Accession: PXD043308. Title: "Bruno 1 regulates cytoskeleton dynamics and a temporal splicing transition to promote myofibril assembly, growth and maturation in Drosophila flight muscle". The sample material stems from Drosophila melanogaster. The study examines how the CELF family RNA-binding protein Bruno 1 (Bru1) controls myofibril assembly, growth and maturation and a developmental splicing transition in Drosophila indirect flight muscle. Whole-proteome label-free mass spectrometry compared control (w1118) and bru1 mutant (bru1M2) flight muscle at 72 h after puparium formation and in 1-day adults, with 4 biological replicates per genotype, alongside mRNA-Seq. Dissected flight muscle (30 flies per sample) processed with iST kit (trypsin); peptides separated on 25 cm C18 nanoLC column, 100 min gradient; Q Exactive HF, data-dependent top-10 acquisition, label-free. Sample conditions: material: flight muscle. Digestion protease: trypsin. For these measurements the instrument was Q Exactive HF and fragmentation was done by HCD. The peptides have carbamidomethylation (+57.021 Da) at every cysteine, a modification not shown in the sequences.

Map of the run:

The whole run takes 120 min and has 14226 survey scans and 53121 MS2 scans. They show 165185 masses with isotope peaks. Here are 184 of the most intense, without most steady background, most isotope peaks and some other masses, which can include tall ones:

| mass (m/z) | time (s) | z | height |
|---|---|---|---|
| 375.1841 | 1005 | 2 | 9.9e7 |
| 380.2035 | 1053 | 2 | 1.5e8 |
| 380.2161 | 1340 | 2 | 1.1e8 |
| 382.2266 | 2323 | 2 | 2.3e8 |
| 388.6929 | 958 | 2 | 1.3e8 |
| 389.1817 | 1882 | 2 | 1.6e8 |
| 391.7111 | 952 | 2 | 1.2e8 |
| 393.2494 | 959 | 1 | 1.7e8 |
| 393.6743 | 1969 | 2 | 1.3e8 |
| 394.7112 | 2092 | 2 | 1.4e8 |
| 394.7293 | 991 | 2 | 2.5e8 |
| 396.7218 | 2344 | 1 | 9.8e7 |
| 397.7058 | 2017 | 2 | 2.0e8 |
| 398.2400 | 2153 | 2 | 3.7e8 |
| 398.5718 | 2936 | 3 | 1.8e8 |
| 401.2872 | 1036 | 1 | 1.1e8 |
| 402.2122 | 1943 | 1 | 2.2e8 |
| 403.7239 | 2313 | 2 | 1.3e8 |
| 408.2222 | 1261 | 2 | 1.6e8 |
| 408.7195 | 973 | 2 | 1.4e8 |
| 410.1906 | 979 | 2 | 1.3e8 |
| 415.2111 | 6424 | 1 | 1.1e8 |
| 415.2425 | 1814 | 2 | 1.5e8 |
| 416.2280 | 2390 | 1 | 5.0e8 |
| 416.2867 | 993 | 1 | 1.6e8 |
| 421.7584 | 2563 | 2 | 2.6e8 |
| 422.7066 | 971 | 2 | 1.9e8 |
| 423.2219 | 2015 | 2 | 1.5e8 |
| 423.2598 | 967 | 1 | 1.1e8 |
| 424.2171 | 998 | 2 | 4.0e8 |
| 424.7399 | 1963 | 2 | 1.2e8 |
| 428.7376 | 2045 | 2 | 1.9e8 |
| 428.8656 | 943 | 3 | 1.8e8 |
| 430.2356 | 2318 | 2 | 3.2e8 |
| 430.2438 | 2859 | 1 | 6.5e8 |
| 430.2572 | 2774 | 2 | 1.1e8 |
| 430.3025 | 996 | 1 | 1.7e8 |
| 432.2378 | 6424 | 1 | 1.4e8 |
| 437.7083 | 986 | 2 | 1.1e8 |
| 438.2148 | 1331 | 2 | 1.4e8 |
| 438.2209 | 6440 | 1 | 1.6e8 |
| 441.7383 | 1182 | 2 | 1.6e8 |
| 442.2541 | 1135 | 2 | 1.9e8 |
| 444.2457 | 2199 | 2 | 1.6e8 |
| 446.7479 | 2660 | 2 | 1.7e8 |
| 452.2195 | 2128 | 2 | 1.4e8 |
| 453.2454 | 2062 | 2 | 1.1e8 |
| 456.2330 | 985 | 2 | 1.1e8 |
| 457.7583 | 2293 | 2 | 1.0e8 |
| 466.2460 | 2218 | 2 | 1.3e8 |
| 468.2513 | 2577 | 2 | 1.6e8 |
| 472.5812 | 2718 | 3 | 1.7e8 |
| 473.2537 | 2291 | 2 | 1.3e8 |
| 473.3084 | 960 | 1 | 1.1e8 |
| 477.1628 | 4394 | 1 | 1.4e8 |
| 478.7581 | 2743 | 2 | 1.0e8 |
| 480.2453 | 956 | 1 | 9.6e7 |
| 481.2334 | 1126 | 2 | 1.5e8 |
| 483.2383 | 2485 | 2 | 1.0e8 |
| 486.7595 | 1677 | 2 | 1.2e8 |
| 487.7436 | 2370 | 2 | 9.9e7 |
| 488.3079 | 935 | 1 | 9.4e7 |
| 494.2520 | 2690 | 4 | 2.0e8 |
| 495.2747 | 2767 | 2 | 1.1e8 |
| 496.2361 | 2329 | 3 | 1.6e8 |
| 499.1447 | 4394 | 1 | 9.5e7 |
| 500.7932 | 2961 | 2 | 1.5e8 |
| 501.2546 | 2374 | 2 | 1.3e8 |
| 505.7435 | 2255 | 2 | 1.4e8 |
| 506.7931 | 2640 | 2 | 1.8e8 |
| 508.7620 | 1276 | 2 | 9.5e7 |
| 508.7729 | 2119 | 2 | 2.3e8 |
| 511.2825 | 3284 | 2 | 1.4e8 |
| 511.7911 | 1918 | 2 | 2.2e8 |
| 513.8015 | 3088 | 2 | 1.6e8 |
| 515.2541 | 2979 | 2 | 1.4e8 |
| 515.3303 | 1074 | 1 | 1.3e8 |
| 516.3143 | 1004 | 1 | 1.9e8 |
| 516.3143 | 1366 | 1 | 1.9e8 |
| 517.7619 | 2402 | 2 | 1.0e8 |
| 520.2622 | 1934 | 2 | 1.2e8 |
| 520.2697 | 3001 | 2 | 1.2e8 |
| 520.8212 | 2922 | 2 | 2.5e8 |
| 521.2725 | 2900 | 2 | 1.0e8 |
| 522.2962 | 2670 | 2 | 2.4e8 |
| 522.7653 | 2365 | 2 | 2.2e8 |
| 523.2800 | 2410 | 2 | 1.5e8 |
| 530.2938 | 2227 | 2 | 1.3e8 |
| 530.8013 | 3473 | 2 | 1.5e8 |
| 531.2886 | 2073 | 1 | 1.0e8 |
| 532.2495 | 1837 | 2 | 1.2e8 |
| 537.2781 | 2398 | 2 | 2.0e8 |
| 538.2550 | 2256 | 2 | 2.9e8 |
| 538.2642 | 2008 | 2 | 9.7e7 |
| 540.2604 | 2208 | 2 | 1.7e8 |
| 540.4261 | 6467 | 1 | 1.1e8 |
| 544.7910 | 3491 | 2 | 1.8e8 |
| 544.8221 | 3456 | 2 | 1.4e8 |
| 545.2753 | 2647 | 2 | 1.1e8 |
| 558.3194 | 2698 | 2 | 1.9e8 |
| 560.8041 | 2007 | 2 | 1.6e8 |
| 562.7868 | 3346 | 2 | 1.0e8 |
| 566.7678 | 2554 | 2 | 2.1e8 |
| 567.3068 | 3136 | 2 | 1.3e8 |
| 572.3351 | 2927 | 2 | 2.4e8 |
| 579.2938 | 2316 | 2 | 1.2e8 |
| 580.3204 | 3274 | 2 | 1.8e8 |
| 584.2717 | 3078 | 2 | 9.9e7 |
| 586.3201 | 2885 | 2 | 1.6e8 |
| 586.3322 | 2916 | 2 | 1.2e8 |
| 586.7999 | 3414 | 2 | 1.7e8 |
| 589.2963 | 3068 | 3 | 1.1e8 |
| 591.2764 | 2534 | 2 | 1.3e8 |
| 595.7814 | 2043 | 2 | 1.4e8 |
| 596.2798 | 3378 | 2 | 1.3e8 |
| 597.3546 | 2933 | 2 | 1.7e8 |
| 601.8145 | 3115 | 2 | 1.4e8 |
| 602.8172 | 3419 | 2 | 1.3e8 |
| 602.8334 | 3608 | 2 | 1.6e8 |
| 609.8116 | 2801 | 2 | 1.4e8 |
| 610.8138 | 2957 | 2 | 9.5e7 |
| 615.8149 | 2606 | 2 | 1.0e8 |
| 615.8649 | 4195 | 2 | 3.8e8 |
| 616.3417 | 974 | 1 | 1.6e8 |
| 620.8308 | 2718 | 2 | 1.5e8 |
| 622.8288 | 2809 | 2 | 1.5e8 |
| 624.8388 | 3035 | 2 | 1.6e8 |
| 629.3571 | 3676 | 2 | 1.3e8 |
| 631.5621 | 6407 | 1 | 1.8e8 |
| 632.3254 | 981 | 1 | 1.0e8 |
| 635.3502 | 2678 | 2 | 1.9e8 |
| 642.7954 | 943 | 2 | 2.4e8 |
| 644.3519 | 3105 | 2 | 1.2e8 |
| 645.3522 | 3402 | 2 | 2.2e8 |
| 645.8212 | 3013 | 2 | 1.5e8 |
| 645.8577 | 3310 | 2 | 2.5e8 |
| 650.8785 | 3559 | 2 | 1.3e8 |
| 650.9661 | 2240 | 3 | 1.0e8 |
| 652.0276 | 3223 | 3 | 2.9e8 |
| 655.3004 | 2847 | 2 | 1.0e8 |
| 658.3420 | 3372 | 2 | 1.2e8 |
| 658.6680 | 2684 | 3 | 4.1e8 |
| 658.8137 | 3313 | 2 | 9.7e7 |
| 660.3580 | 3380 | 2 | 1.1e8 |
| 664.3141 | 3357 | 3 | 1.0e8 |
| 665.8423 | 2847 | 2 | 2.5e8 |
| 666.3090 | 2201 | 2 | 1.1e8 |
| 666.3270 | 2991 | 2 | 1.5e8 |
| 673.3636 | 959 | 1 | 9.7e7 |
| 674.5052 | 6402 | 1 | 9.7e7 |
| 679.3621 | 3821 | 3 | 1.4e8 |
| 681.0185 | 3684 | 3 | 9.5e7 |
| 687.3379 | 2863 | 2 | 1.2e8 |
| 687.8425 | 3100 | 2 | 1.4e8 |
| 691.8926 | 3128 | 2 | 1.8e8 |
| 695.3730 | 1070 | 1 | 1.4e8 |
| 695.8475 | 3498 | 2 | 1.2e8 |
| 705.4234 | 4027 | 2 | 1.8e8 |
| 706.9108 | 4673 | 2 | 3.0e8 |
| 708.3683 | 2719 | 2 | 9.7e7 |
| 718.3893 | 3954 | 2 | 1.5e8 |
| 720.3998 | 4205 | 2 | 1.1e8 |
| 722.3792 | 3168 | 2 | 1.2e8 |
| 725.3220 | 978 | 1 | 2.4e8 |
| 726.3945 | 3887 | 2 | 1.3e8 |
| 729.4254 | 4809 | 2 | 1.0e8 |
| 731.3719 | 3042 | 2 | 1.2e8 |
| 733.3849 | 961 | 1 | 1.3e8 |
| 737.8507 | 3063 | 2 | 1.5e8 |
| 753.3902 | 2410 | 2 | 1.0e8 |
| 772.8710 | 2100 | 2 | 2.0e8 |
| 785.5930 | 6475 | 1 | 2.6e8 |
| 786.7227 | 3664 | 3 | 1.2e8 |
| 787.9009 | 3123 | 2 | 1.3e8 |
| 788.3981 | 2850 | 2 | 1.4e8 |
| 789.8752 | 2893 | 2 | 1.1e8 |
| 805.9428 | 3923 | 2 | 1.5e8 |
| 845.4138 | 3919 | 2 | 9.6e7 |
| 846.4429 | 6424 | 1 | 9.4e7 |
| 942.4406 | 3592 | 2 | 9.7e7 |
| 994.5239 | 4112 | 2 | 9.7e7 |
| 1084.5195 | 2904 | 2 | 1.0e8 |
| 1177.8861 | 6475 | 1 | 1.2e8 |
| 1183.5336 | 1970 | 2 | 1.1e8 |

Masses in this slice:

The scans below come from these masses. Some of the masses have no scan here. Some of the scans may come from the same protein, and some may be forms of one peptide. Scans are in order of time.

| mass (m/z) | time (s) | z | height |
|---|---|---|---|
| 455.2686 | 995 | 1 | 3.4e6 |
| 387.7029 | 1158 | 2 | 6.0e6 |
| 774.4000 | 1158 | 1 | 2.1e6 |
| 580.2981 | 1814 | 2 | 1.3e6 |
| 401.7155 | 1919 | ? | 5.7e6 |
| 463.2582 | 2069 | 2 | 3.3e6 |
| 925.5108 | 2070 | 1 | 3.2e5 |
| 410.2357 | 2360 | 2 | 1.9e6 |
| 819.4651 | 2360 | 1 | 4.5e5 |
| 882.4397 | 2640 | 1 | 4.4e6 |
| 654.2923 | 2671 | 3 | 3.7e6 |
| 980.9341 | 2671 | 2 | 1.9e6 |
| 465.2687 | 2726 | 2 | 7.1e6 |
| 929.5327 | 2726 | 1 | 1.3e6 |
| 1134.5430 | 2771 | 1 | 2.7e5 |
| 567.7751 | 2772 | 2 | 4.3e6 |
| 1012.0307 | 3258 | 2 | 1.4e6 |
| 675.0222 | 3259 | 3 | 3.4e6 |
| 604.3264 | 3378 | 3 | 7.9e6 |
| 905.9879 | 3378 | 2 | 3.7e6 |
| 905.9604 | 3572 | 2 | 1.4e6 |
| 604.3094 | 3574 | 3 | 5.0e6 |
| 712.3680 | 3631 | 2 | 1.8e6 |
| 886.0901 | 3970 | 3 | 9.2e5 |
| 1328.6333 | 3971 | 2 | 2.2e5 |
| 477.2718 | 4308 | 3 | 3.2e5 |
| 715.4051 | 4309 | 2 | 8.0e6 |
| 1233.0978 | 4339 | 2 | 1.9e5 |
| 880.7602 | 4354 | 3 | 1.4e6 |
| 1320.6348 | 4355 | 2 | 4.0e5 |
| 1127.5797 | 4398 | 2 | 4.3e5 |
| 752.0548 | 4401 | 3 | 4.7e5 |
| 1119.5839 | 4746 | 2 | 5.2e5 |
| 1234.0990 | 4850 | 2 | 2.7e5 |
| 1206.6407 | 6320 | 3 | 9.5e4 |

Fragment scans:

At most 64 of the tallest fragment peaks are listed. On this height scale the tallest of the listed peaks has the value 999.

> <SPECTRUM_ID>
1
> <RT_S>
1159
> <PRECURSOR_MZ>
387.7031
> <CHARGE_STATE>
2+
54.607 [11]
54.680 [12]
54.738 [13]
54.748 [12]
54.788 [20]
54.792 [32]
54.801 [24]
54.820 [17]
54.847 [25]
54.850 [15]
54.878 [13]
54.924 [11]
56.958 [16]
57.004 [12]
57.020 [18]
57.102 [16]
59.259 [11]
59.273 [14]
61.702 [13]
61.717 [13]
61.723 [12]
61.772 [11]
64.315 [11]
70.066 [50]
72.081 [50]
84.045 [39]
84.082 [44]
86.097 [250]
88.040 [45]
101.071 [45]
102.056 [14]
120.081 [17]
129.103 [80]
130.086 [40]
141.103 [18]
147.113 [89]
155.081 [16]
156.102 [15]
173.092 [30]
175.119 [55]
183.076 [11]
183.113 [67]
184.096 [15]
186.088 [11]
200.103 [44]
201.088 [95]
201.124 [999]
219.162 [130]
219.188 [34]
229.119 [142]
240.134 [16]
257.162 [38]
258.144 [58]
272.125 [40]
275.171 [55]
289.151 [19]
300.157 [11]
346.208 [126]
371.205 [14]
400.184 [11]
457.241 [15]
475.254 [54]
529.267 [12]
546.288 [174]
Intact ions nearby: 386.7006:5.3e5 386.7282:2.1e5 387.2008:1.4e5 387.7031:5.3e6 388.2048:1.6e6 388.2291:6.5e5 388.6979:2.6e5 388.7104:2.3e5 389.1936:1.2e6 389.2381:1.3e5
Peptide: DLAEAQK
Probability correct: 99%
Protein: Delta-1-pyrroline-5-carboxylate synthase (P5CS, Q9VNW6)
Peak identities: 147.113 y1, 275.171 y2, 346.208 y3, 475.254 y4, 546.288 y5, 229.119 b2, 300.157 b3, 129.103 y1-H2O, 130.086 y1-NH3, 257.162 y2-H2O, 258.144 y2-NH3, 457.241 y4-H2O, 529.267 y5-NH3, 88.040 a1, 201.124 a2, 173.092 int. AE-CO, 183.076 int. AE-H2O, 200.103 int. AQ, 201.088 int. AE, 272.125 int. AEA, 400.184 int. AEAQ, 84.045 immonium E-H2O, 84.082 immonium K-NH3, 86.097 immonium L/I, 101.071 immonium Q, 102.056 immonium E

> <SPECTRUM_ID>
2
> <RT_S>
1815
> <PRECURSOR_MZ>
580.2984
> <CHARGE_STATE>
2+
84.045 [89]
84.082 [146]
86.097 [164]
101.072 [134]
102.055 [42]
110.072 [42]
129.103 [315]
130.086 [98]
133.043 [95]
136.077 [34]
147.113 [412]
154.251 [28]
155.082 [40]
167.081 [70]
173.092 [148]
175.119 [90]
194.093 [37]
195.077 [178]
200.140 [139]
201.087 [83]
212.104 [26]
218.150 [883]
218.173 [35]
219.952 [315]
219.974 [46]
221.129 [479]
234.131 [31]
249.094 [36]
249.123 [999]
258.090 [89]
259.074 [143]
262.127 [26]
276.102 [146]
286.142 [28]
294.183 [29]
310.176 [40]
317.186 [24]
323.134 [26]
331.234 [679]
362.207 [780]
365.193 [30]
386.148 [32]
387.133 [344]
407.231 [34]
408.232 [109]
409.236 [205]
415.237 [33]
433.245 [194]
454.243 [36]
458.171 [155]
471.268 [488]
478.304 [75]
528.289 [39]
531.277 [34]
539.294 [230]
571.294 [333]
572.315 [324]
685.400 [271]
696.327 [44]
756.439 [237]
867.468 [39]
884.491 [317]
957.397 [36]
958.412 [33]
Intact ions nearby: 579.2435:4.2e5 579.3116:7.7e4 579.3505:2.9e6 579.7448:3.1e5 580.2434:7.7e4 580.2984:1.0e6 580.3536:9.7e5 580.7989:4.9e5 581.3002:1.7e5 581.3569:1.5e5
Peptide: QM(ox)QALTPAQR
Probability correct: 99%
Protein: Delta-1-pyrroline-5-carboxylate synthase (P5CS, Q9VNW6)
Peak identities: 175.119 y1, 471.268 y4, 572.315 y5, 685.400 y6, 756.439 y7, 884.491 y8, 276.102 b2, 454.243 y4-NH3, 867.468 y8-NH3, 212.104 b2-CH4SO, 258.090 b2-H2O, 259.074 b2-NH3, 386.148 b3-H2O, 387.133 b3-NH3, 458.171 b4-NH3, 101.072 a1, 571.294 p-H2O 2+, 84.045 immonium Q-NH3, 86.097 immonium L/I

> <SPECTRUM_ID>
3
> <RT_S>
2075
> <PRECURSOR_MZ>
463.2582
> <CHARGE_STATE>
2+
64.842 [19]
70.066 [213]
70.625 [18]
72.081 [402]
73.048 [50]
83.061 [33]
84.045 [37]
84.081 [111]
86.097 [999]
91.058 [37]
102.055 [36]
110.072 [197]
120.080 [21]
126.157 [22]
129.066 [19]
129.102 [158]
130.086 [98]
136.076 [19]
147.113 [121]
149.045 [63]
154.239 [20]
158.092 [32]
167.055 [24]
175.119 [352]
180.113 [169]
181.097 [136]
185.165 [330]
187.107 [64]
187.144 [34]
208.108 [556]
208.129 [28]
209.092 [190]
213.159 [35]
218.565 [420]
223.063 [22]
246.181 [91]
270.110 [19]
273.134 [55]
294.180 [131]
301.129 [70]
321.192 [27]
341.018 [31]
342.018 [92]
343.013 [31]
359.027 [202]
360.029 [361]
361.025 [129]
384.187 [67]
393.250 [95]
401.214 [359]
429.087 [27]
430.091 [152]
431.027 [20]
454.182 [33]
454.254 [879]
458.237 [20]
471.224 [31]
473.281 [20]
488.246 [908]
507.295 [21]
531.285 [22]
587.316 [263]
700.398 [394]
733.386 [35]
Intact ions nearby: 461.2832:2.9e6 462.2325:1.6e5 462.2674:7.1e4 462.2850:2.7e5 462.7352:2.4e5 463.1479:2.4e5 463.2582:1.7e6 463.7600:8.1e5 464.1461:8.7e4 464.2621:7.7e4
Peptide: QPLVSPER
Probability correct: 99%
Protein: Delta-1-pyrroline-5-carboxylate synthase (P5CS, Q9VNW6)
Peak identities: 175.119 y1, 401.214 y3, 488.246 y4, 587.316 y5, 700.398 y6, 158.092 y1-NH3, 384.187 y3-NH3, 471.224 y4-NH3, 208.108 b2-H2O, 209.092 b2-NH3, 321.192 b3-H2O, 507.295 b5-H2O, 733.386 b7-H2O, 454.254 p-H2O 2+, 185.165 int. LV-CO, 187.107 int. VS, 213.159 int. LV, 70.066 immonium P, 72.081 immonium V, 84.045 immonium E-H2O, 86.097 immonium L/I, 102.055 immonium E

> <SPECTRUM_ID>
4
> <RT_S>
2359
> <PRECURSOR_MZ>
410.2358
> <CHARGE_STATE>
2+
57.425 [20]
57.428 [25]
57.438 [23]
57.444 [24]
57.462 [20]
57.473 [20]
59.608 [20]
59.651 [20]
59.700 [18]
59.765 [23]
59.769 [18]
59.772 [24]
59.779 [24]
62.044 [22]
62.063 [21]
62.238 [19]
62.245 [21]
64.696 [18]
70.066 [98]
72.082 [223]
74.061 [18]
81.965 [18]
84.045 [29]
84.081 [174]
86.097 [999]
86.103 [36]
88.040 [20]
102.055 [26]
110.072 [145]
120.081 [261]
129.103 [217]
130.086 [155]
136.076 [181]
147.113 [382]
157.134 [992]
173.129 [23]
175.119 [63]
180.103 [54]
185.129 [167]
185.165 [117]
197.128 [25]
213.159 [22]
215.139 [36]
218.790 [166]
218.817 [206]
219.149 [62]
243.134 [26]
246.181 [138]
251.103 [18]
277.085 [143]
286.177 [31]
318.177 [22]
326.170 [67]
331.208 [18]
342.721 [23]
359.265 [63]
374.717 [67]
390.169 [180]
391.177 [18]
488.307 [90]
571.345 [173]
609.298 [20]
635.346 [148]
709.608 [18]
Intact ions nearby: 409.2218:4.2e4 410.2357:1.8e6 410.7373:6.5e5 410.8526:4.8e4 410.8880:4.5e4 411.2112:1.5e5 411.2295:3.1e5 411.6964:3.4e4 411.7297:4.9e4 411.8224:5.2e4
Peptide: ALM(ox)ELVK
Probability correct: 99%
Protein: Delta-1-pyrroline-5-carboxylate synthase (P5CS, Q9VNW6)
Peak identities: 147.113 y1, 246.181 y2, 359.265 y3, 488.307 y4, 635.346 y5, 318.177 y5 2+, 374.717 y6 2+, 185.129 b2, 129.103 y1-H2O, 130.086 y1-NH3, 571.345 y5-CH4SO, 286.177 y5-CH4SO 2+, 157.134 a2, 185.165 int. LV-CO, 213.159 int. LV, 215.139 int. EL-CO, 243.134 int. EL, 277.085 int. M(ox)E, 390.169 int. LM(ox)E, 72.082 immonium V, 84.045 immonium E-H2O, 84.081 immonium K-NH3, 86.097 immonium L/I, 102.055 immonium E

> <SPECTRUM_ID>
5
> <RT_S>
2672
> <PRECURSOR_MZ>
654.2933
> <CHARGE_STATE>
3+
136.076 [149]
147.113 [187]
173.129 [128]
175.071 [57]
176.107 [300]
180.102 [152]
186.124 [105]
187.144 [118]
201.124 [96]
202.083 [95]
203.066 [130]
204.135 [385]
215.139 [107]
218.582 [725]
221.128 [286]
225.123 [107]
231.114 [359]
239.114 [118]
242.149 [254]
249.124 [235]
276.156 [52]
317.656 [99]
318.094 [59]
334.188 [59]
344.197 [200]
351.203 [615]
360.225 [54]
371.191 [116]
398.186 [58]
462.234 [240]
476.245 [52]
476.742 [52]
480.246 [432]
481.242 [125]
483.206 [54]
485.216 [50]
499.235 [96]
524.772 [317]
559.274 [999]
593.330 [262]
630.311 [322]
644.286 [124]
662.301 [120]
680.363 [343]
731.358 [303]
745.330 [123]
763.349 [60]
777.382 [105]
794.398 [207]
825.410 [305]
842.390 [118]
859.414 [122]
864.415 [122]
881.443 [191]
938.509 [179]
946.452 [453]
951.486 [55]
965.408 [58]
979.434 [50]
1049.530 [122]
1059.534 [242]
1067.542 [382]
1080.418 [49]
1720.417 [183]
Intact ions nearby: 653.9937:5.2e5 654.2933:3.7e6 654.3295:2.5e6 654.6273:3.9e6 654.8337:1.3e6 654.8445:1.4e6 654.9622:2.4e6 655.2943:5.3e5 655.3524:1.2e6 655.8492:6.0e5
Peptide: LM(ox)HTYTSDDSNSIEFGK
Probability correct: 99%
Protein: Delta-1-pyrroline-5-carboxylate synthase (P5CS, Q9VNW6)
Peak identities: 147.113 y1, 204.135 y2, 351.203 y3, 176.107 y3 2+, 480.246 y4, 593.330 y5, 680.363 y6, 794.398 y7, 881.443 y8, 398.186 b3, 499.235 b4, 662.301 b5, 763.349 b6, 965.408 b8, 483.206 b8 2+, 186.124 y2-H2O, 462.234 y4-H2O, 777.382 y7-NH3, 864.415 y8-NH3, 979.434 y9-NH3, 334.188 b3-CH4SO, 644.286 b5-H2O, 745.330 b6-H2O, 318.094 int. SDD, 136.076 immonium Y

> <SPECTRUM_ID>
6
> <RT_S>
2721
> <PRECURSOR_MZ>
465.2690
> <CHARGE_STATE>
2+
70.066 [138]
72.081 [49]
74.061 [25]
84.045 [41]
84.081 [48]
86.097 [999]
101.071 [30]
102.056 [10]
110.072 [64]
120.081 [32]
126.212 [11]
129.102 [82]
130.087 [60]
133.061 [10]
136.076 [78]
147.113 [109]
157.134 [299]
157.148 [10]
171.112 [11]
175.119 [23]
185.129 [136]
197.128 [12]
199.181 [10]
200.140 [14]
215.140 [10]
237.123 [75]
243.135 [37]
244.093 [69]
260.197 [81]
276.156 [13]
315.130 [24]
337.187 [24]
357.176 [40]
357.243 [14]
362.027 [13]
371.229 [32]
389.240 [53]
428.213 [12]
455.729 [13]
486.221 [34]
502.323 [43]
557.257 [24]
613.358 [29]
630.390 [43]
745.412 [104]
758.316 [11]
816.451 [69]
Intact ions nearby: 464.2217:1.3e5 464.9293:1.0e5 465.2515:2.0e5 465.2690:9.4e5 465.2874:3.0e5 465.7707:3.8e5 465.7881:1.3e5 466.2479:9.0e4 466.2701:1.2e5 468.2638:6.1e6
Peptide: LADQLELK
Probability correct: 99%
Protein: Delta-1-pyrroline-5-carboxylate synthase (P5CS, Q9VNW6)
Peak identities: 147.113 y1, 260.197 y2, 389.240 y3, 502.323 y4, 630.390 y5, 745.412 y6, 816.451 y7, 185.129 b2, 428.213 b4, 129.102 y1-H2O, 130.087 y1-NH3, 371.229 y3-H2O, 613.358 y5-NH3, 157.134 a2, 215.140 int. LE-CO, 243.135 int. LE, 244.093 int. DQ, 315.130 int. ADQ, 357.176 int. DQL, 486.221 int. DQLE, 84.045 immonium E-H2O, 84.081 immonium K-NH3, 86.097 immonium L/I, 101.071 immonium Q, 102.056 immonium E

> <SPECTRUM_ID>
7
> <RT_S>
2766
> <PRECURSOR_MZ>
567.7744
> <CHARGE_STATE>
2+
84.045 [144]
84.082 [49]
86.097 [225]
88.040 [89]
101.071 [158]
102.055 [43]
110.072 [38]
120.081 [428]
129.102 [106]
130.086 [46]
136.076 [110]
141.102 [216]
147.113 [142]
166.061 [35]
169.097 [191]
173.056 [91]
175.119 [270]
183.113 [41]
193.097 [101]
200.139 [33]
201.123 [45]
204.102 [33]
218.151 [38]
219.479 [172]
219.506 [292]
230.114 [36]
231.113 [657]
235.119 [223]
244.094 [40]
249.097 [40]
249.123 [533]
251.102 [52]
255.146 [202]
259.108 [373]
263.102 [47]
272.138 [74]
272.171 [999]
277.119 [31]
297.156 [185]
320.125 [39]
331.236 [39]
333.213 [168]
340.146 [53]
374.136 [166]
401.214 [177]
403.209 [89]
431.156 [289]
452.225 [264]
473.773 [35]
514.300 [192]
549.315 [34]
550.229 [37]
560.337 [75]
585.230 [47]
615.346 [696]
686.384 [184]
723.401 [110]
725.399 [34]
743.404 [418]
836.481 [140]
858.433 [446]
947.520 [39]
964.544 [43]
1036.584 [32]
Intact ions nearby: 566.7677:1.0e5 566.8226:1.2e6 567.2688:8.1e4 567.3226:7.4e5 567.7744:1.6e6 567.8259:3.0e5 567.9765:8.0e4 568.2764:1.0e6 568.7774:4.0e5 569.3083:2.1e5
Peptide: EFDGATLEPR
Probability correct: 99%
Protein: Delta-1-pyrroline-5-carboxylate synthase (P5CS, Q9VNW6)
Peak identities: 175.119 y1, 272.171 y2, 401.214 y3, 514.300 y4, 615.346 y5, 686.384 y6, 743.404 y7, 858.433 y8, 277.119 b2, 255.146 y2-NH3, 725.399 y7-H2O, 259.108 b2-H2O, 374.136 b3-H2O, 431.156 b4-H2O, 102.055 a1, 249.123 a2, 173.056 int. DG, 230.114 int. GAT, 244.094 int. DGA, 263.102 int. FD, 320.125 int. FDG, 84.045 immonium E-H2O, 86.097 immonium L/I, 88.040 immonium D, 120.081 immonium F

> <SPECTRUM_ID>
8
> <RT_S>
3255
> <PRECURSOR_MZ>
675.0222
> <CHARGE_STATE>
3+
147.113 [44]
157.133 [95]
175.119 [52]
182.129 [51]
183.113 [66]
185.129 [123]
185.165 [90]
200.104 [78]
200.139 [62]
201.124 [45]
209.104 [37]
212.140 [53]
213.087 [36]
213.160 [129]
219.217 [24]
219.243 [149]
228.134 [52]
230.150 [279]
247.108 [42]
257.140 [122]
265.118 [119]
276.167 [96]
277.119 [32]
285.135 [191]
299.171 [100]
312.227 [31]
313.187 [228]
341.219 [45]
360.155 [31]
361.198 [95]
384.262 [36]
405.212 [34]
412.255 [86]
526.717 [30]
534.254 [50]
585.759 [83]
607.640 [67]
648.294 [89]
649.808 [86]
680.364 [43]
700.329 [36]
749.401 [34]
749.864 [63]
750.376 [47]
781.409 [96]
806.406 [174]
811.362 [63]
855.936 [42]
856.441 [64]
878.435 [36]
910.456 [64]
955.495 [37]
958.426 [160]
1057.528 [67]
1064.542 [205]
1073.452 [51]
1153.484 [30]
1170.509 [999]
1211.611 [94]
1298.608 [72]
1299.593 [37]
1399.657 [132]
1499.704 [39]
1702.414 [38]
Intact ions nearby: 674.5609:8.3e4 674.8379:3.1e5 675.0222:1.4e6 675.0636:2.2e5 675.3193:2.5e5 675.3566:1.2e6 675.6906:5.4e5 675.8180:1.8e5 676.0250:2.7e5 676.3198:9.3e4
Peptide: IAQVLVTKPDFYNEETR
Probability correct: 99%
Protein: Delta-1-pyrroline-5-carboxylate synthase (P5CS, Q9VNW6)
Peak identities: 175.119 y1, 276.167 y2, 405.212 y3, 534.254 y4, 648.294 y5, 811.362 y6, 958.426 y7, 1073.452 y8, 1170.509 y9, 585.759 y9 2+, 1298.608 y10, 649.808 y10 2+, 1399.657 y11, 700.329 y11 2+, 749.864 y12 2+, 806.406 y13 2+, 855.936 y14 2+, 955.495 y16 2+, 185.129 b2, 313.187 b3, 412.255 b4, 1153.484 y9-NH3, 157.133 a2, 384.262 a4, 183.113 int. VT-H2O, 185.165 int. VL-CO, 200.104 int. AQ, 200.139 int. QV-CO, 201.124 int. VT, 212.140 int. TK-H2O, 213.087 int. PD, 213.160 int. VL, 228.134 int. QV, 230.150 int. TK, 299.171 int. AQV, 312.227 int. VLV, 341.219 int. QVL, 360.155 int. PDF, 856.441 y14 2+ iso1

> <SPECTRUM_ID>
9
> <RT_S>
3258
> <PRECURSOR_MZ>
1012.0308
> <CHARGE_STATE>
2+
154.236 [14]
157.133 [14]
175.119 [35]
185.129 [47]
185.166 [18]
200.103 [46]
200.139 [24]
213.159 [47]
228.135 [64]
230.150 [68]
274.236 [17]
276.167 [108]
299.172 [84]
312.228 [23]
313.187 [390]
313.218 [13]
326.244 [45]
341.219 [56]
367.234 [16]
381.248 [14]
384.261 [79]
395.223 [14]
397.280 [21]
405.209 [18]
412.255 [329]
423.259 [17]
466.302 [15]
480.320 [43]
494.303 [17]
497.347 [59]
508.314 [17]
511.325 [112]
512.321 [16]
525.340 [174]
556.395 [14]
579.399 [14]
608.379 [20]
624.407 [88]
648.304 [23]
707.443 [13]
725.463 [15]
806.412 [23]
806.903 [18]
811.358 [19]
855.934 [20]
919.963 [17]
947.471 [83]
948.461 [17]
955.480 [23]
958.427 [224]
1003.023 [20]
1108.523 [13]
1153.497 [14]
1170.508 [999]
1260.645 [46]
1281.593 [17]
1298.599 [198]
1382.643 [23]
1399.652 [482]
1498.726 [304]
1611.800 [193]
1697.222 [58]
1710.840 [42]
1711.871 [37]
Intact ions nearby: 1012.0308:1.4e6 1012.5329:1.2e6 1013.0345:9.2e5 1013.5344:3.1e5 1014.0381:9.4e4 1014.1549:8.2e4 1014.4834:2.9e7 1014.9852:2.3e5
Same neutral mass as scan 8, at another charge and at about the same time. Shared peaks include scan 8's y6, y7, y9, y10, y11, y13 2+, y14 2+ and y16 2+.
Peptide: IAQVLVTKPDFYNEETR
Probability correct: 99%
Protein: Delta-1-pyrroline-5-carboxylate synthase (P5CS, Q9VNW6)
Peak identities: 175.119 y1, 276.167 y2, 405.209 y3, 648.304 y5, 811.358 y6, 958.427 y7, 1170.508 y9, 1298.599 y10, 1399.652 y11, 1498.726 y12, 1611.800 y13, 806.412 y13 2+, 855.934 y14 2+, 919.963 y15 2+, 955.480 y16 2+, 185.129 b2, 313.187 b3, 412.255 b4, 525.340 b5, 624.407 b6, 725.463 b7, 395.223 b4-NH3, 508.314 b5-NH3, 707.443 b7-H2O, 157.133 a2, 384.261 a4, 497.347 a5, 1003.023 p-H2O 2+, 185.166 int. VL-CO, 200.103 int. AQ, 200.139 int. QV-CO, 213.159 int. VL, 228.135 int. QV, 230.150 int. TK, 299.172 int. AQV, 312.228 int. VLV, 341.219 int. QVL

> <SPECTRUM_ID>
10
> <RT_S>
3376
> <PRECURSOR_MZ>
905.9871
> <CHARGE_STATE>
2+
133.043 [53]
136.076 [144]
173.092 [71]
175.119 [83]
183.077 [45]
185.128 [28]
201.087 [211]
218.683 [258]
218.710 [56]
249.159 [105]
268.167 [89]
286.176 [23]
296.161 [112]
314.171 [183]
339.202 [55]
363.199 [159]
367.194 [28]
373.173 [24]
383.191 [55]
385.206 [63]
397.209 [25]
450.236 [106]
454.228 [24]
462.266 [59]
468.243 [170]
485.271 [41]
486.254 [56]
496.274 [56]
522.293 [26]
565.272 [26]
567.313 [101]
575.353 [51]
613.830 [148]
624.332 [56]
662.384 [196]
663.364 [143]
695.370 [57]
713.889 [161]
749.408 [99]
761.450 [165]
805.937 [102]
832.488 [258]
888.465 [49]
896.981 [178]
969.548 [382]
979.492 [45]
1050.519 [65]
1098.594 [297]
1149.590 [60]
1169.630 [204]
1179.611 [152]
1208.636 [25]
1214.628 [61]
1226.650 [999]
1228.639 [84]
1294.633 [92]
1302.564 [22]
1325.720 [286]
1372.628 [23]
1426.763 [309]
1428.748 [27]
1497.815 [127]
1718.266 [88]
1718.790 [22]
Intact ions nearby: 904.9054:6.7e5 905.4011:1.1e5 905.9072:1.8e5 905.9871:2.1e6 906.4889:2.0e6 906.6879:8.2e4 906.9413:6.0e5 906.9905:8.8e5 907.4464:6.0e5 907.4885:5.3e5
Peptide: EALATVGAEHAVSLVSTR
Probability correct: 99%
Protein: Delta-1-pyrroline-5-carboxylate synthase (P5CS, Q9VNW6)
Peak identities: 175.119 y1, 363.199 y3, 462.266 y4, 575.353 y5, 662.384 y6, 761.450 y7, 832.488 y8, 969.548 y9, 485.271 y9 2+, 1098.594 y10, 1169.630 y11, 1226.650 y12, 613.830 y12 2+, 1325.720 y13, 663.364 y13 2+, 1426.763 y14, 713.889 y14 2+, 1497.815 y15, 749.408 y15 2+, 805.937 y16 2+, 201.087 b2, 314.171 b3, 385.206 b4, 486.254 b5, 979.492 b10, 1050.519 b11, 1149.590 b12, 1208.636 y12-H2O, 183.077 b2-H2O, 296.161 b3-H2O, 367.194 b4-H2O, 468.243 b5-H2O, 567.313 b6-H2O, 624.332 b7-H2O, 695.370 b8-H2O, 173.092 a2, 286.176 a3, 896.981 p-H2O 2+, 185.128 int. AL

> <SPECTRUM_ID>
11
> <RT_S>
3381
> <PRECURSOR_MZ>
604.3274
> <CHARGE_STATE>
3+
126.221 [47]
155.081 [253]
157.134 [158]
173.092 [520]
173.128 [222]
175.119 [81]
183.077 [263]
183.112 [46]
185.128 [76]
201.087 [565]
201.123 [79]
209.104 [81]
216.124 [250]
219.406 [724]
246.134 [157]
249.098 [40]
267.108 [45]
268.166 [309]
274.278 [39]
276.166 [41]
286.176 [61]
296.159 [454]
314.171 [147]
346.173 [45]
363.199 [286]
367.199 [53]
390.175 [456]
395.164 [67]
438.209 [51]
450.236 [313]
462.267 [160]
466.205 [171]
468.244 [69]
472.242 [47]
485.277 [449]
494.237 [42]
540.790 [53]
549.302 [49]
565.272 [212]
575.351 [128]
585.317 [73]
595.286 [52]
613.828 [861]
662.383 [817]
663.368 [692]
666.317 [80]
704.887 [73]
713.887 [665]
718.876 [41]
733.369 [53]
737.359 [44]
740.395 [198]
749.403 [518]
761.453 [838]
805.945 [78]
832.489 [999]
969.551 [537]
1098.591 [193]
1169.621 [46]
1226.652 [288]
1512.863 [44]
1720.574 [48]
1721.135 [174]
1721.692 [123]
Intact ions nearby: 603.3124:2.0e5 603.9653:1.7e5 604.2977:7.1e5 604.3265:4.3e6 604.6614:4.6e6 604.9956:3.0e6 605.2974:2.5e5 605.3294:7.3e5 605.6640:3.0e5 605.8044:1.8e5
Same neutral mass as scan 10, in a different charge state and at about the same time. Shared peaks include scan 10's y10, y11, y12, y12 2+, y13 2+, y14 2+, y15 2+ and y16 2+.
Peptide: EALATVGAEHAVSLVSTR
Probability correct: 99%
Protein: Delta-1-pyrroline-5-carboxylate synthase (P5CS, Q9VNW6)
Peak identities: 175.119 y1, 276.166 y2, 363.199 y3, 462.267 y4, 575.351 y5, 662.383 y6, 761.453 y7, 832.489 y8, 969.551 y9, 485.277 y9 2+, 1098.591 y10, 1169.621 y11, 1226.652 y12, 613.828 y12 2+, 663.368 y13 2+, 713.887 y14 2+, 749.403 y15 2+, 805.945 y16 2+, 201.087 b2, 314.171 b3, 346.173 y3-NH3, 540.790 y10-H2O 2+, 704.887 y14-H2O 2+, 740.395 y15-H2O 2+, 183.077 b2-H2O, 296.159 b3-H2O, 367.199 b4-H2O, 468.244 b5-H2O, 173.092 a2, 286.176 a3, 157.134 int. AL-CO, 173.128 int. TV-CO, 183.112 int. TV-H2O, 185.128 int. AL, 201.123 int. TV, 209.104 int. HA, 249.098 int. EH-H2O, 267.108 int. EH

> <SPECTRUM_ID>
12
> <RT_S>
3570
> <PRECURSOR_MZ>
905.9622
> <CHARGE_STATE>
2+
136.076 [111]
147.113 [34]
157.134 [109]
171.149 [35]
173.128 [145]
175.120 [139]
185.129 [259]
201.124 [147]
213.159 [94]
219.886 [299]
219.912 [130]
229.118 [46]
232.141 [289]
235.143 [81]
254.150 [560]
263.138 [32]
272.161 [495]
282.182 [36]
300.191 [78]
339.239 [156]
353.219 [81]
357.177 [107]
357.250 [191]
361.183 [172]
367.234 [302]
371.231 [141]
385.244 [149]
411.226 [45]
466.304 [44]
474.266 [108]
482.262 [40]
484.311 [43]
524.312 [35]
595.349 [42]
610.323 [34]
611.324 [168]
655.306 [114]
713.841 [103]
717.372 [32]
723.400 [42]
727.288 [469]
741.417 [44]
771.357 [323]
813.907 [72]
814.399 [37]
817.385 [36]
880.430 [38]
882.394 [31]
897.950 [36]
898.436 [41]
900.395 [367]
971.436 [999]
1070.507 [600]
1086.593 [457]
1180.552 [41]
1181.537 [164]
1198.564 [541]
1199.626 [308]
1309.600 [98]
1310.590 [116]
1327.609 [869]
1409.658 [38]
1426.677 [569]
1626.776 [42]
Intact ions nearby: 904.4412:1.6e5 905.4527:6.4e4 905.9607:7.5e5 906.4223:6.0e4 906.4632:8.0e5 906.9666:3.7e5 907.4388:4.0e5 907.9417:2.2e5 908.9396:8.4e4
Peptide: LASIVEQVAECHLEGR
Probability correct: 99%
Protein: Delta-1-pyrroline-5-carboxylate synthase (P5CS, Q9VNW6)
Peak identities: 175.120 y1, 232.141 y2, 361.183 y3, 474.266 y4, 611.324 y5, 771.357 y6, 900.395 y7, 971.436 y8, 1070.507 y9, 1198.564 y10, 1327.609 y11, 1426.677 y12, 713.841 y12 2+, 1626.776 y14, 813.907 y14 2+, 185.129 b2, 272.161 b3, 385.244 b4, 484.311 b5, 741.417 b7, 882.394 y7-H2O, 1180.552 y10-H2O, 1181.537 y10-NH3, 1309.600 y11-H2O, 1310.590 y11-NH3, 655.306 y11-H2O 2+, 1409.658 y12-NH3, 254.150 b3-H2O, 367.234 b4-H2O, 466.304 b5-H2O, 595.349 b6-H2O, 723.400 b7-H2O, 157.134 a2, 357.250 a4, 173.128 int. SI-CO, 201.124 int. SI, 213.159 int. IV, 229.118 int. VE, 282.182 int. SIV-H2O, 300.191 int. SIV, 357.177 int. VEQ, 371.231 int. ASIV

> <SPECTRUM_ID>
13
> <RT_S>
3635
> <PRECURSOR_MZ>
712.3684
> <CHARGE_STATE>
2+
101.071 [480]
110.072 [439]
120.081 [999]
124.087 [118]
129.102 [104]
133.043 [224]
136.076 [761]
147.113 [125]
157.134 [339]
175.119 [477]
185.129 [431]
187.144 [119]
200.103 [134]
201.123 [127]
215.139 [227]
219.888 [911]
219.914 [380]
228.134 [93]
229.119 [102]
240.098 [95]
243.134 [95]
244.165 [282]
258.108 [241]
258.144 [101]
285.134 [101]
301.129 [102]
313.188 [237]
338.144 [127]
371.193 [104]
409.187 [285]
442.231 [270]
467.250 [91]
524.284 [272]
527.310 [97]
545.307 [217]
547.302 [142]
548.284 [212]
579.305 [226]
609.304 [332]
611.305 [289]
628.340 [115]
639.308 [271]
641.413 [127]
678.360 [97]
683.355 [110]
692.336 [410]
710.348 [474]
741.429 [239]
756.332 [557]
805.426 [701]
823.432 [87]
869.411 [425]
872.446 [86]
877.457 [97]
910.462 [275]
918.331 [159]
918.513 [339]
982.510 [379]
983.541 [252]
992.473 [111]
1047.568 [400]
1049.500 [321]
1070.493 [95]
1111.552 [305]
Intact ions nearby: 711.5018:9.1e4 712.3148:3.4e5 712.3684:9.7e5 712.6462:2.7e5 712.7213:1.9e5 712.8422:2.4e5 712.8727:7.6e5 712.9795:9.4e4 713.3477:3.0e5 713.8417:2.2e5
Peptide: LAQELLM(ox)SLSM(ox)R
Probability correct: 99%
Protein: Delta-1-pyrroline-5-carboxylate synthase (P5CS, Q9VNW6)
Peak identities: 175.119 y1, 409.187 y3, 609.304 y5, 756.332 y6, 982.510 y8, 1111.552 y9, 185.129 b2, 313.188 b3, 442.231 b4, 545.307 y5-CH4SO, 805.426 y7-CH4SO, 918.513 y8-CH4SO, 611.305 y10-H2O 2+, 157.134 a2, 371.193 int. QEL, 101.071 immonium Q
Likely interfering peptide: FHTSASGDDFCSLADYVSR/3 at m/z 712.31, with 285.134 b2, 524.284 y4, 639.308 y5, 710.348 y6, 823.432 y7, 910.462 y8, 1070.493 y9

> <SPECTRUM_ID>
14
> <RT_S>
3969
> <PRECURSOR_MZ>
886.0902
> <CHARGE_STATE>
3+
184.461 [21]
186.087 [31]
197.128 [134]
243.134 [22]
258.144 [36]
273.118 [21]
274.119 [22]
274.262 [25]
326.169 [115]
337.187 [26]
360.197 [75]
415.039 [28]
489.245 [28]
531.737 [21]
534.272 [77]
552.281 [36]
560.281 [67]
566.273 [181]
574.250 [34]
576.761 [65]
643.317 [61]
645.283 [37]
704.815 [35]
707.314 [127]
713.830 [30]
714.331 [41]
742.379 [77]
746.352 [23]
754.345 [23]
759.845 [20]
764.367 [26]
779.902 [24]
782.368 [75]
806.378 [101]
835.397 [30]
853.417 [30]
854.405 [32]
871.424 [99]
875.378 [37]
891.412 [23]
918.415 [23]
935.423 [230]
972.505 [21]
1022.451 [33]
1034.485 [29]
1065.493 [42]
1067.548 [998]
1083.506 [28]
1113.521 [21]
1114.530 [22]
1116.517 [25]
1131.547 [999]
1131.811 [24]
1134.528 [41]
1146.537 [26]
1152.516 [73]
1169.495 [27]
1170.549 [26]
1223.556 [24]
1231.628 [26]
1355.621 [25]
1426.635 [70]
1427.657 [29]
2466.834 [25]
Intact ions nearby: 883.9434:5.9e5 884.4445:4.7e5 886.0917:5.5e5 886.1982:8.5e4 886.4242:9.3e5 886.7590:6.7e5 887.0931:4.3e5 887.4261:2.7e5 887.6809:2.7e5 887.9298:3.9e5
Peptide: VGTFFTEATESANAVPVEVM(ox)AENAR
Probability correct: 99%
Protein: Delta-1-pyrroline-5-carboxylate synthase (P5CS, Q9VNW6)
Peak identities: 360.197 y3, 489.245 y4, 560.281 y5, 707.314 y6, 806.378 y7, 935.423 y8, 1034.485 y9, 1131.547 y10, 566.273 y10 2+, 258.144 b3, 552.281 b5, 782.368 b7, 853.417 b8, 1083.506 b10, 1170.549 b11, 1355.621 b13, 1426.635 b14, 643.317 y6-CH4SO, 742.379 y7-CH4SO, 871.424 y8-CH4SO, 918.415 y8-NH3, 1067.548 y10-CH4SO, 1113.521 y10-H2O, 1114.530 y10-NH3, 534.272 b5-H2O, 764.367 b7-H2O, 835.397 b8-H2O, 1065.493 b10-H2O, 1152.516 b11-H2O, 1223.556 b12-H2O, 186.087 int. AN, 197.128 int. VP, 273.118 int. SAN, 326.169 int. PVE

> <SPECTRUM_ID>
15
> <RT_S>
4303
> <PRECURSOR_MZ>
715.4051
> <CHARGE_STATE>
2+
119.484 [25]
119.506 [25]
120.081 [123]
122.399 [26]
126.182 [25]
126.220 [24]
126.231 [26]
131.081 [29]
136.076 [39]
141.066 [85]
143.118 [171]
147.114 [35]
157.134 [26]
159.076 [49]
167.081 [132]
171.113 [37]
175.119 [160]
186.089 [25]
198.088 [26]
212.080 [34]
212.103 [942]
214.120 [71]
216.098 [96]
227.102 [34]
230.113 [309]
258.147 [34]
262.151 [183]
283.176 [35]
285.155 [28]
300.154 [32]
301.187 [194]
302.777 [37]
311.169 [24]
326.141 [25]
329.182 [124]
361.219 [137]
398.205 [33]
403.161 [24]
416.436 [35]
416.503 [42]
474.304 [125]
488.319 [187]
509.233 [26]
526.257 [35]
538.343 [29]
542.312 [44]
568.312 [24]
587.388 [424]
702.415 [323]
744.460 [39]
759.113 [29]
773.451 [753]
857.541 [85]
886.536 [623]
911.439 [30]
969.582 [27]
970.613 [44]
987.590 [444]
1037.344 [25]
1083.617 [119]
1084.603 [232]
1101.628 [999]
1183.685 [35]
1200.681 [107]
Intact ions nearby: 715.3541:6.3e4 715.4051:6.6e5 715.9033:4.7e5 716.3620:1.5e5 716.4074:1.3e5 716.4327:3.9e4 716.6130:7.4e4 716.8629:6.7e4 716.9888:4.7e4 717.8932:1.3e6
Peptide: ASAVNTLADLLVSR
Probability correct: 99%
Protein: Delta-1-pyrroline-5-carboxylate synthase (P5CS, Q9VNW6)
Peak identities: 175.119 y1, 262.151 y2, 361.219 y3, 474.304 y4, 587.388 y5, 702.415 y6, 773.451 y7, 886.536 y8, 987.590 y9, 1101.628 y10, 159.076 b2, 230.113 b3, 329.182 b4, 969.582 y9-H2O, 1083.617 y10-H2O, 1084.603 y10-NH3, 542.312 y10-H2O 2+, 141.066 b2-H2O, 212.103 b3-H2O, 311.169 b4-H2O, 526.257 b6-H2O, 131.081 a2, 301.187 a4, 143.118 int. AV-CO, 171.113 int. AV, 198.088 int. NT-H2O, 214.120 int. VN, 216.098 int. NT, 258.147 int. SAV, 285.155 int. AVN, 300.154 int. LAD

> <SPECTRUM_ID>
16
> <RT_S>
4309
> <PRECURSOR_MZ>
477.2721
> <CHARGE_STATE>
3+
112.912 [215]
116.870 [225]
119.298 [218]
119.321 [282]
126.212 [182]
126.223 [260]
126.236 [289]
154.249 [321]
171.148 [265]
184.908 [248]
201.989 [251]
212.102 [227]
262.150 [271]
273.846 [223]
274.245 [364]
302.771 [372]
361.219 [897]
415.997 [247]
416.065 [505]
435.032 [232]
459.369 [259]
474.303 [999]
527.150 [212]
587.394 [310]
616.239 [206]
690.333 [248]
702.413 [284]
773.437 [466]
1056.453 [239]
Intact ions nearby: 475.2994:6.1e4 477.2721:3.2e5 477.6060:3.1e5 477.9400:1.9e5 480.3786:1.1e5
Same neutral mass as scan 15, at another charge and at about the same time. The peaks in common include scan 15's y2, y3, y4, y5 and y6.
Peptide: ASAVNTLADLLVSR
Probability correct: 90%
Protein: Delta-1-pyrroline-5-carboxylate synthase (P5CS, Q9VNW6)
Peak identities: 262.150 y2, 361.219 y3, 474.303 y4, 587.394 y5, 702.413 y6, 212.102 b3-H2O

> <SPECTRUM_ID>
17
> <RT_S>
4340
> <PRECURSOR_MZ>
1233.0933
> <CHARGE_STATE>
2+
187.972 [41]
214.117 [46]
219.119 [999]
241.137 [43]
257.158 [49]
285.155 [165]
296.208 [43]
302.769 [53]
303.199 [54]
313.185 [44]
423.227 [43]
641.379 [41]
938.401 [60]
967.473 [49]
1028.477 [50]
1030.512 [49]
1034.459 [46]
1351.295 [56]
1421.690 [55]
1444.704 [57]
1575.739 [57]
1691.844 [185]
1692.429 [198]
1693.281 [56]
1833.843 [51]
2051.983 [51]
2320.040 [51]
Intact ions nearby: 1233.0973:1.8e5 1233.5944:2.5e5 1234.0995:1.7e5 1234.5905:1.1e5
Peptide: AAAAVGQSGLMSLYDAM(ox)FAQYGVK
Probability correct: 55%
Close rivals: another sequence or form, probability 45%
Protein: Delta-1-pyrroline-5-carboxylate synthase (P5CS, Q9VNW6), if the peptide is right
Peak identities: 303.199 y3, 1030.512 y9, 1421.690 y12, 214.117 b3, 285.155 b4, 1444.704 y13-CH4SO, 1575.739 y14-CH4SO, 423.227 b6-H2O, 257.158 a4

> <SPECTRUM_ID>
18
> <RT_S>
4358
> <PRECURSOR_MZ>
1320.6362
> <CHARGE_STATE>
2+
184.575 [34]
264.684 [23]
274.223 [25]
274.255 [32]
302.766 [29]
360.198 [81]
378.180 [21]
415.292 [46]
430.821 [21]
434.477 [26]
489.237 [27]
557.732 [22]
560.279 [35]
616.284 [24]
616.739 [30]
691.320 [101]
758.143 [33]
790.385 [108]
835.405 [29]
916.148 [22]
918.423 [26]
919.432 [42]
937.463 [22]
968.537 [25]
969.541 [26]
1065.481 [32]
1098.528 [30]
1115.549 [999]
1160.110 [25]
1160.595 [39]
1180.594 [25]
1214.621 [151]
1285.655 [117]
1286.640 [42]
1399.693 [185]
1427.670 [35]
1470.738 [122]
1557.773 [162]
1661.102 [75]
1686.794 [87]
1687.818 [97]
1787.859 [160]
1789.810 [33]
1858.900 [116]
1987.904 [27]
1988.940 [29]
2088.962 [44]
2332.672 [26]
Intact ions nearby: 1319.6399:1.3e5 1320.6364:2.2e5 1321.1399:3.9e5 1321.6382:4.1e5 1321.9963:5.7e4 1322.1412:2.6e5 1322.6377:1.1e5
Compared with scan 14, this peptide measures about 15.99 Da lighter. Shared peaks include that scan's y3, y4 and y5. Moved by the same mass: scan 14's y6 to 691.320, y7 to 790.385, y8 to 919.432, y10 to 1115.549.
Peptide: VGTFFTEATESANAVPVEVMAENAR
Probability correct: 99%
Protein: Delta-1-pyrroline-5-carboxylate synthase (P5CS, Q9VNW6)
Peak identities: 360.198 y3, 489.237 y4, 560.279 y5, 691.320 y6, 790.385 y7, 919.432 y8, 1115.549 y10, 1214.621 y11, 1285.655 y12, 1399.693 y13, 1470.738 y14, 1557.773 y15, 1686.794 y16, 1787.859 y17, 1858.900 y18, 1987.904 y19, 2088.962 y20, 1098.528 y10-NH3, 835.405 b8-H2O, 1065.481 b10-H2O

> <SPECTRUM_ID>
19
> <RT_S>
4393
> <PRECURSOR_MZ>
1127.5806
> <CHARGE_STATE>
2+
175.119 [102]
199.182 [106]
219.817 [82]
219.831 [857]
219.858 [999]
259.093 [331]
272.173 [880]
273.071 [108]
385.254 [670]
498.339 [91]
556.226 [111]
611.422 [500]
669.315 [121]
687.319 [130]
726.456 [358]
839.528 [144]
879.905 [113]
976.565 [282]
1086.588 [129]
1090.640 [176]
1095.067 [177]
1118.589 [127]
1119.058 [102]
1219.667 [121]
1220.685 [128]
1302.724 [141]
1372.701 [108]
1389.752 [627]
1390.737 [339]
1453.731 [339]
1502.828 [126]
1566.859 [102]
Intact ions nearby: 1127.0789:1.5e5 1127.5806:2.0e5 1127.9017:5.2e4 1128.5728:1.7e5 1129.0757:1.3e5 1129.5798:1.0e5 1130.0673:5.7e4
Peptide: EEISDLLSM(ox)ENHIDLIIPR at M+1
Probability correct: 99%
Protein: Delta-1-pyrroline-5-carboxylate synthase (P5CS, Q9VNW6)
Peak identities: 175.119 y1, 272.173 y2, 385.254 y3, 498.339 y4, 611.422 y5, 726.456 y6, 839.528 y7, 1090.640 y9, 1219.667 y10, 1453.731 y12, 1566.859 y13, 259.093 b2, 687.319 b6, 1302.724 y11-CH4SO, 1389.752 y12-CH4SO, 1502.828 y13-CH4SO, 556.226 b5-H2O, 669.315 b6-H2O

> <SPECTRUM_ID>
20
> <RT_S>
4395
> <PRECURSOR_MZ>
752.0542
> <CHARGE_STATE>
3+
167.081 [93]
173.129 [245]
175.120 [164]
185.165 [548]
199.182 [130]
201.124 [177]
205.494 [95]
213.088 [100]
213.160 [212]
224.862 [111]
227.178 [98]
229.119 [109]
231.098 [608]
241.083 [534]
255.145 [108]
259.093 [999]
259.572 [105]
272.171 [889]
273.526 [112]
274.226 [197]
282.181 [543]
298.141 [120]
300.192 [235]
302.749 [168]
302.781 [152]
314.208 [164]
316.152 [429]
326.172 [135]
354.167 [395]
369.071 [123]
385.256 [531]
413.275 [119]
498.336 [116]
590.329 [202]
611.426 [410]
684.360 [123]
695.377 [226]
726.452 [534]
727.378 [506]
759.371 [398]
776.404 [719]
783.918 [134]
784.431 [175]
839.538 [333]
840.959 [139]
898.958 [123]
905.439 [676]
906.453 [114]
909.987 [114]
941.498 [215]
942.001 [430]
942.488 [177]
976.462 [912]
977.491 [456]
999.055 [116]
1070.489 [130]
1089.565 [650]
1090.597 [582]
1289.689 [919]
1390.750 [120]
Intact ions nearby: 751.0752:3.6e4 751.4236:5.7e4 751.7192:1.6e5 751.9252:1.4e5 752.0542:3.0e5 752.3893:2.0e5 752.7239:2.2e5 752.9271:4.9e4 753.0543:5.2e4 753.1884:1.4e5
Peptide: EEISDLLSM(ox)ENHIDLIIPR at M+1
Probability correct: 99%
Protein: Delta-1-pyrroline-5-carboxylate synthase (P5CS, Q9VNW6)
Peak identities: 175.120 y1, 272.171 y2, 385.256 y3, 498.336 y4, 611.426 y5, 726.452 y6, 839.538 y7, 727.378 y12 2+, 783.918 y13 2+, 941.498 y16 2+, 259.093 b2, 255.145 y2-NH3, 695.377 y12-CH4SO 2+, 241.083 b2-H2O, 354.167 b3-H2O, 231.098 a2, 298.141 int. ISD-H2O, 314.208 int. LLS, 316.152 int. ISD, 942.001 y16 2+ iso1

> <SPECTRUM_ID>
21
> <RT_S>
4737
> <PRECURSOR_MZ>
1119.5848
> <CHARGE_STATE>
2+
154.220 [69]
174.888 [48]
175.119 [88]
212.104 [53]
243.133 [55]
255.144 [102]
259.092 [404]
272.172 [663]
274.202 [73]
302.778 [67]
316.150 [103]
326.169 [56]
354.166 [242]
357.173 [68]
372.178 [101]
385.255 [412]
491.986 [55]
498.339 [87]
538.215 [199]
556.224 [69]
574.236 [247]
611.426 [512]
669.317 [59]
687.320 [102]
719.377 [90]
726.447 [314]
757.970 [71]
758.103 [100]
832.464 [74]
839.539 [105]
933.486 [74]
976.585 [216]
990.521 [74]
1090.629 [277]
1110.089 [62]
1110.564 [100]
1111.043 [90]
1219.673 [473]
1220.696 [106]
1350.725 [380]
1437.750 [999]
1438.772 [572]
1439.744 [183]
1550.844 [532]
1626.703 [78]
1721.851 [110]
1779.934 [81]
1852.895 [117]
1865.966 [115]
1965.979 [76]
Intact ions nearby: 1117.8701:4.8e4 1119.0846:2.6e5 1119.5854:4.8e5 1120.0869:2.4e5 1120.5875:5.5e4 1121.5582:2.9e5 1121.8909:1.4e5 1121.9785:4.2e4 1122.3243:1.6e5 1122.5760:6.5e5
Peptide: EEISDLLSMENHIDLIIPR at M+1
Probability correct: 99%
Protein: Delta-1-pyrroline-5-carboxylate synthase (P5CS, Q9VNW6)
Peak identities: 175.119 y1, 272.172 y2, 385.255 y3, 498.339 y4, 611.426 y5, 726.447 y6, 839.539 y7, 976.585 y8, 1090.629 y9, 1219.673 y10, 1350.725 y11, 1437.750 y12, 719.377 y12 2+, 1550.844 y13, 832.464 y14 2+, 1865.966 y16, 933.486 y16 2+, 259.092 b2, 372.178 b3, 574.236 b5, 687.320 b6, 1626.703 b14, 1852.895 b16, 1965.979 b17, 255.144 y2-NH3, 354.166 b3-H2O, 556.224 b5-H2O, 669.317 b6-H2O, 1110.089 p-H2O 2+, 1110.564 p-NH3 2+, 243.133 int. EI, 316.150 int. ISD

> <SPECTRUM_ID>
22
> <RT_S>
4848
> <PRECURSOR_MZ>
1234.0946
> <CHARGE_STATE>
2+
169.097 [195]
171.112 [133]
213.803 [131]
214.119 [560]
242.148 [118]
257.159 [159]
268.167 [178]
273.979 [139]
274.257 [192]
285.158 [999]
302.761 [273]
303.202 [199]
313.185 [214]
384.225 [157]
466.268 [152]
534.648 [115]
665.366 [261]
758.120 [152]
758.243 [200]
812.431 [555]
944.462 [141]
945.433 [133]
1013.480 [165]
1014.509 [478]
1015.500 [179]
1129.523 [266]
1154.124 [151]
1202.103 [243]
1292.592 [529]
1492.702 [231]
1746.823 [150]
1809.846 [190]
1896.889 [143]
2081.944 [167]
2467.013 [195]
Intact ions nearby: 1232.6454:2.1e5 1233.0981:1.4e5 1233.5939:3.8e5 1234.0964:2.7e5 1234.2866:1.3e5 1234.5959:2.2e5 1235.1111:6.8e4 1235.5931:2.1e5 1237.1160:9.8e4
Peptide: AAAAVGQSGLM(ox)SLYDAMFAQYGVK at M+2
Probability correct: 95%
Protein: Delta-1-pyrroline-5-carboxylate synthase (P5CS, Q9VNW6)
Peak identities: 303.202 y3, 466.268 y4, 665.366 y6, 812.431 y7, 1014.509 y9, 1129.523 y10, 1292.592 y11, 1492.702 y13, 1809.846 y16, 1896.889 y17, 2081.944 y19, 214.119 b3, 285.158 b4, 384.225 b5, 257.159 a4, 171.112 int. AV, 242.148 int. AAV, 313.185 int. AAAV

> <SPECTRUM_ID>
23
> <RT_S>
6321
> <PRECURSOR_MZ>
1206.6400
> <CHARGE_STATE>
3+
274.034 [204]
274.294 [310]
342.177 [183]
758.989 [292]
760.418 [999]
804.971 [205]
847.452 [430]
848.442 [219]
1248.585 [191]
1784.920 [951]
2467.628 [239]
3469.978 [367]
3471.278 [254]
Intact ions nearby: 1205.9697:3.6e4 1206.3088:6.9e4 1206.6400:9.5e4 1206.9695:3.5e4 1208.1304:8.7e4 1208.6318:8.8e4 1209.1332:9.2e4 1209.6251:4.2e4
Peptide: NNLFCTLSELISLNIVPIINTNDAVSPPMFIR at M+2
Probability correct: 60%
Close rivals: another sequence or form, probability 40%
Protein: Delta-1-pyrroline-5-carboxylate synthase (P5CS, Q9VNW6), if the peptide is right
Peak identities: 760.418 y6, 847.452 y7, 1784.920 y16, 342.177 b3

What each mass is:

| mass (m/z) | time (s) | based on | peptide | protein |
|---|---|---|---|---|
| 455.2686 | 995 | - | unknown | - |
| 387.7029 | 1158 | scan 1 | DLAEAQK | P5CS |
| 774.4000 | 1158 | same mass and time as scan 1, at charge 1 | DLAEAQK | P5CS |
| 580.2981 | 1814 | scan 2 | QM(ox)QALTPAQR | P5CS |
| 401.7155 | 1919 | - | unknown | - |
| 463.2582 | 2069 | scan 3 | QPLVSPER | P5CS |
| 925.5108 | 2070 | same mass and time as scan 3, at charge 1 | QPLVSPER | P5CS |
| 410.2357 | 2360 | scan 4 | ALM(ox)ELVK | P5CS |
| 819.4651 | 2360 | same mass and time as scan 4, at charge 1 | ALM(ox)ELVK | P5CS |
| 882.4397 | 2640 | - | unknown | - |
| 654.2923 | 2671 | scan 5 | LM(ox)HTYTSDDSNSIEFGK | P5CS |
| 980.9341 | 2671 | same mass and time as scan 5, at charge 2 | LM(ox)HTYTSDDSNSIEFGK | P5CS |
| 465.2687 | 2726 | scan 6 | LADQLELK | P5CS |
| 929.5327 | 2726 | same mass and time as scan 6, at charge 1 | LADQLELK | P5CS |
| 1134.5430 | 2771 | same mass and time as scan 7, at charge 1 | EFDGATLEPR | P5CS |
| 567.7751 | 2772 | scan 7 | EFDGATLEPR | P5CS |
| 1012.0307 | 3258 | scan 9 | IAQVLVTKPDFYNEETR | P5CS |
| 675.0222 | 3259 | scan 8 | IAQVLVTKPDFYNEETR | P5CS |
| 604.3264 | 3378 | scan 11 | EALATVGAEHAVSLVSTR | P5CS |
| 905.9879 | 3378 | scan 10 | EALATVGAEHAVSLVSTR | P5CS |
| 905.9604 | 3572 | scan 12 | LASIVEQVAECHLEGR | P5CS |
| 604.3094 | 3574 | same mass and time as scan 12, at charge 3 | LASIVEQVAECHLEGR | P5CS |
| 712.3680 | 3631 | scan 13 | LAQELLM(ox)SLSM(ox)R | P5CS |
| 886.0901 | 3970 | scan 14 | VGTFFTEATESANAVPVEVM(ox)AENAR | P5CS |
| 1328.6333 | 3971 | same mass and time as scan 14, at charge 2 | VGTFFTEATESANAVPVEVM(ox)AENAR | P5CS |
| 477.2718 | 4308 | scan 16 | ASAVNTLADLLVSR | P5CS |
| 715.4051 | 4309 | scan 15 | ASAVNTLADLLVSR | P5CS |
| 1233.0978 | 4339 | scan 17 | AAAAVGQSGLMSLYDAM(ox)FAQYGVK (uncertain) | P5CS, if the peptide is right |
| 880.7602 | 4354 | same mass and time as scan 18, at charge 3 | VGTFFTEATESANAVPVEVMAENAR | P5CS |
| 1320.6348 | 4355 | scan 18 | VGTFFTEATESANAVPVEVMAENAR | P5CS |
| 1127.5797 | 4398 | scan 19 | EEISDLLSM(ox)ENHIDLIIPR at M+1 | P5CS |
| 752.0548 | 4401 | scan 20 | EEISDLLSM(ox)ENHIDLIIPR at M+1 | P5CS |
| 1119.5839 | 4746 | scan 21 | EEISDLLSMENHIDLIIPR at M+1 | P5CS |
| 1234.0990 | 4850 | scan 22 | AAAAVGQSGLM(ox)SLYDAMFAQYGVK at M+2 | P5CS |
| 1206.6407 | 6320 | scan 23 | NNLFCTLSELISLNIVPIINTNDAVSPPMFIR at M+2 (uncertain) | P5CS, if the peptide is right |

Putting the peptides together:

- Scans 1, 2, 3, 4, 5, 6, 7, 8, 9, 10, 11, 12, 13, 14, 15, 16, 18, 19, 20, 21 and 22: 15 peptides of Delta-1-pyrroline-5-carboxylate synthase (P5CS, Q9VNW6). These scans cover residues 31-38, 81-96, 113-124, 134-184, 270-286, 332-356, 361-384, 395-401, 446-453 and 501-544 of its 776 residues. Scans 17 and 23 may belong here too.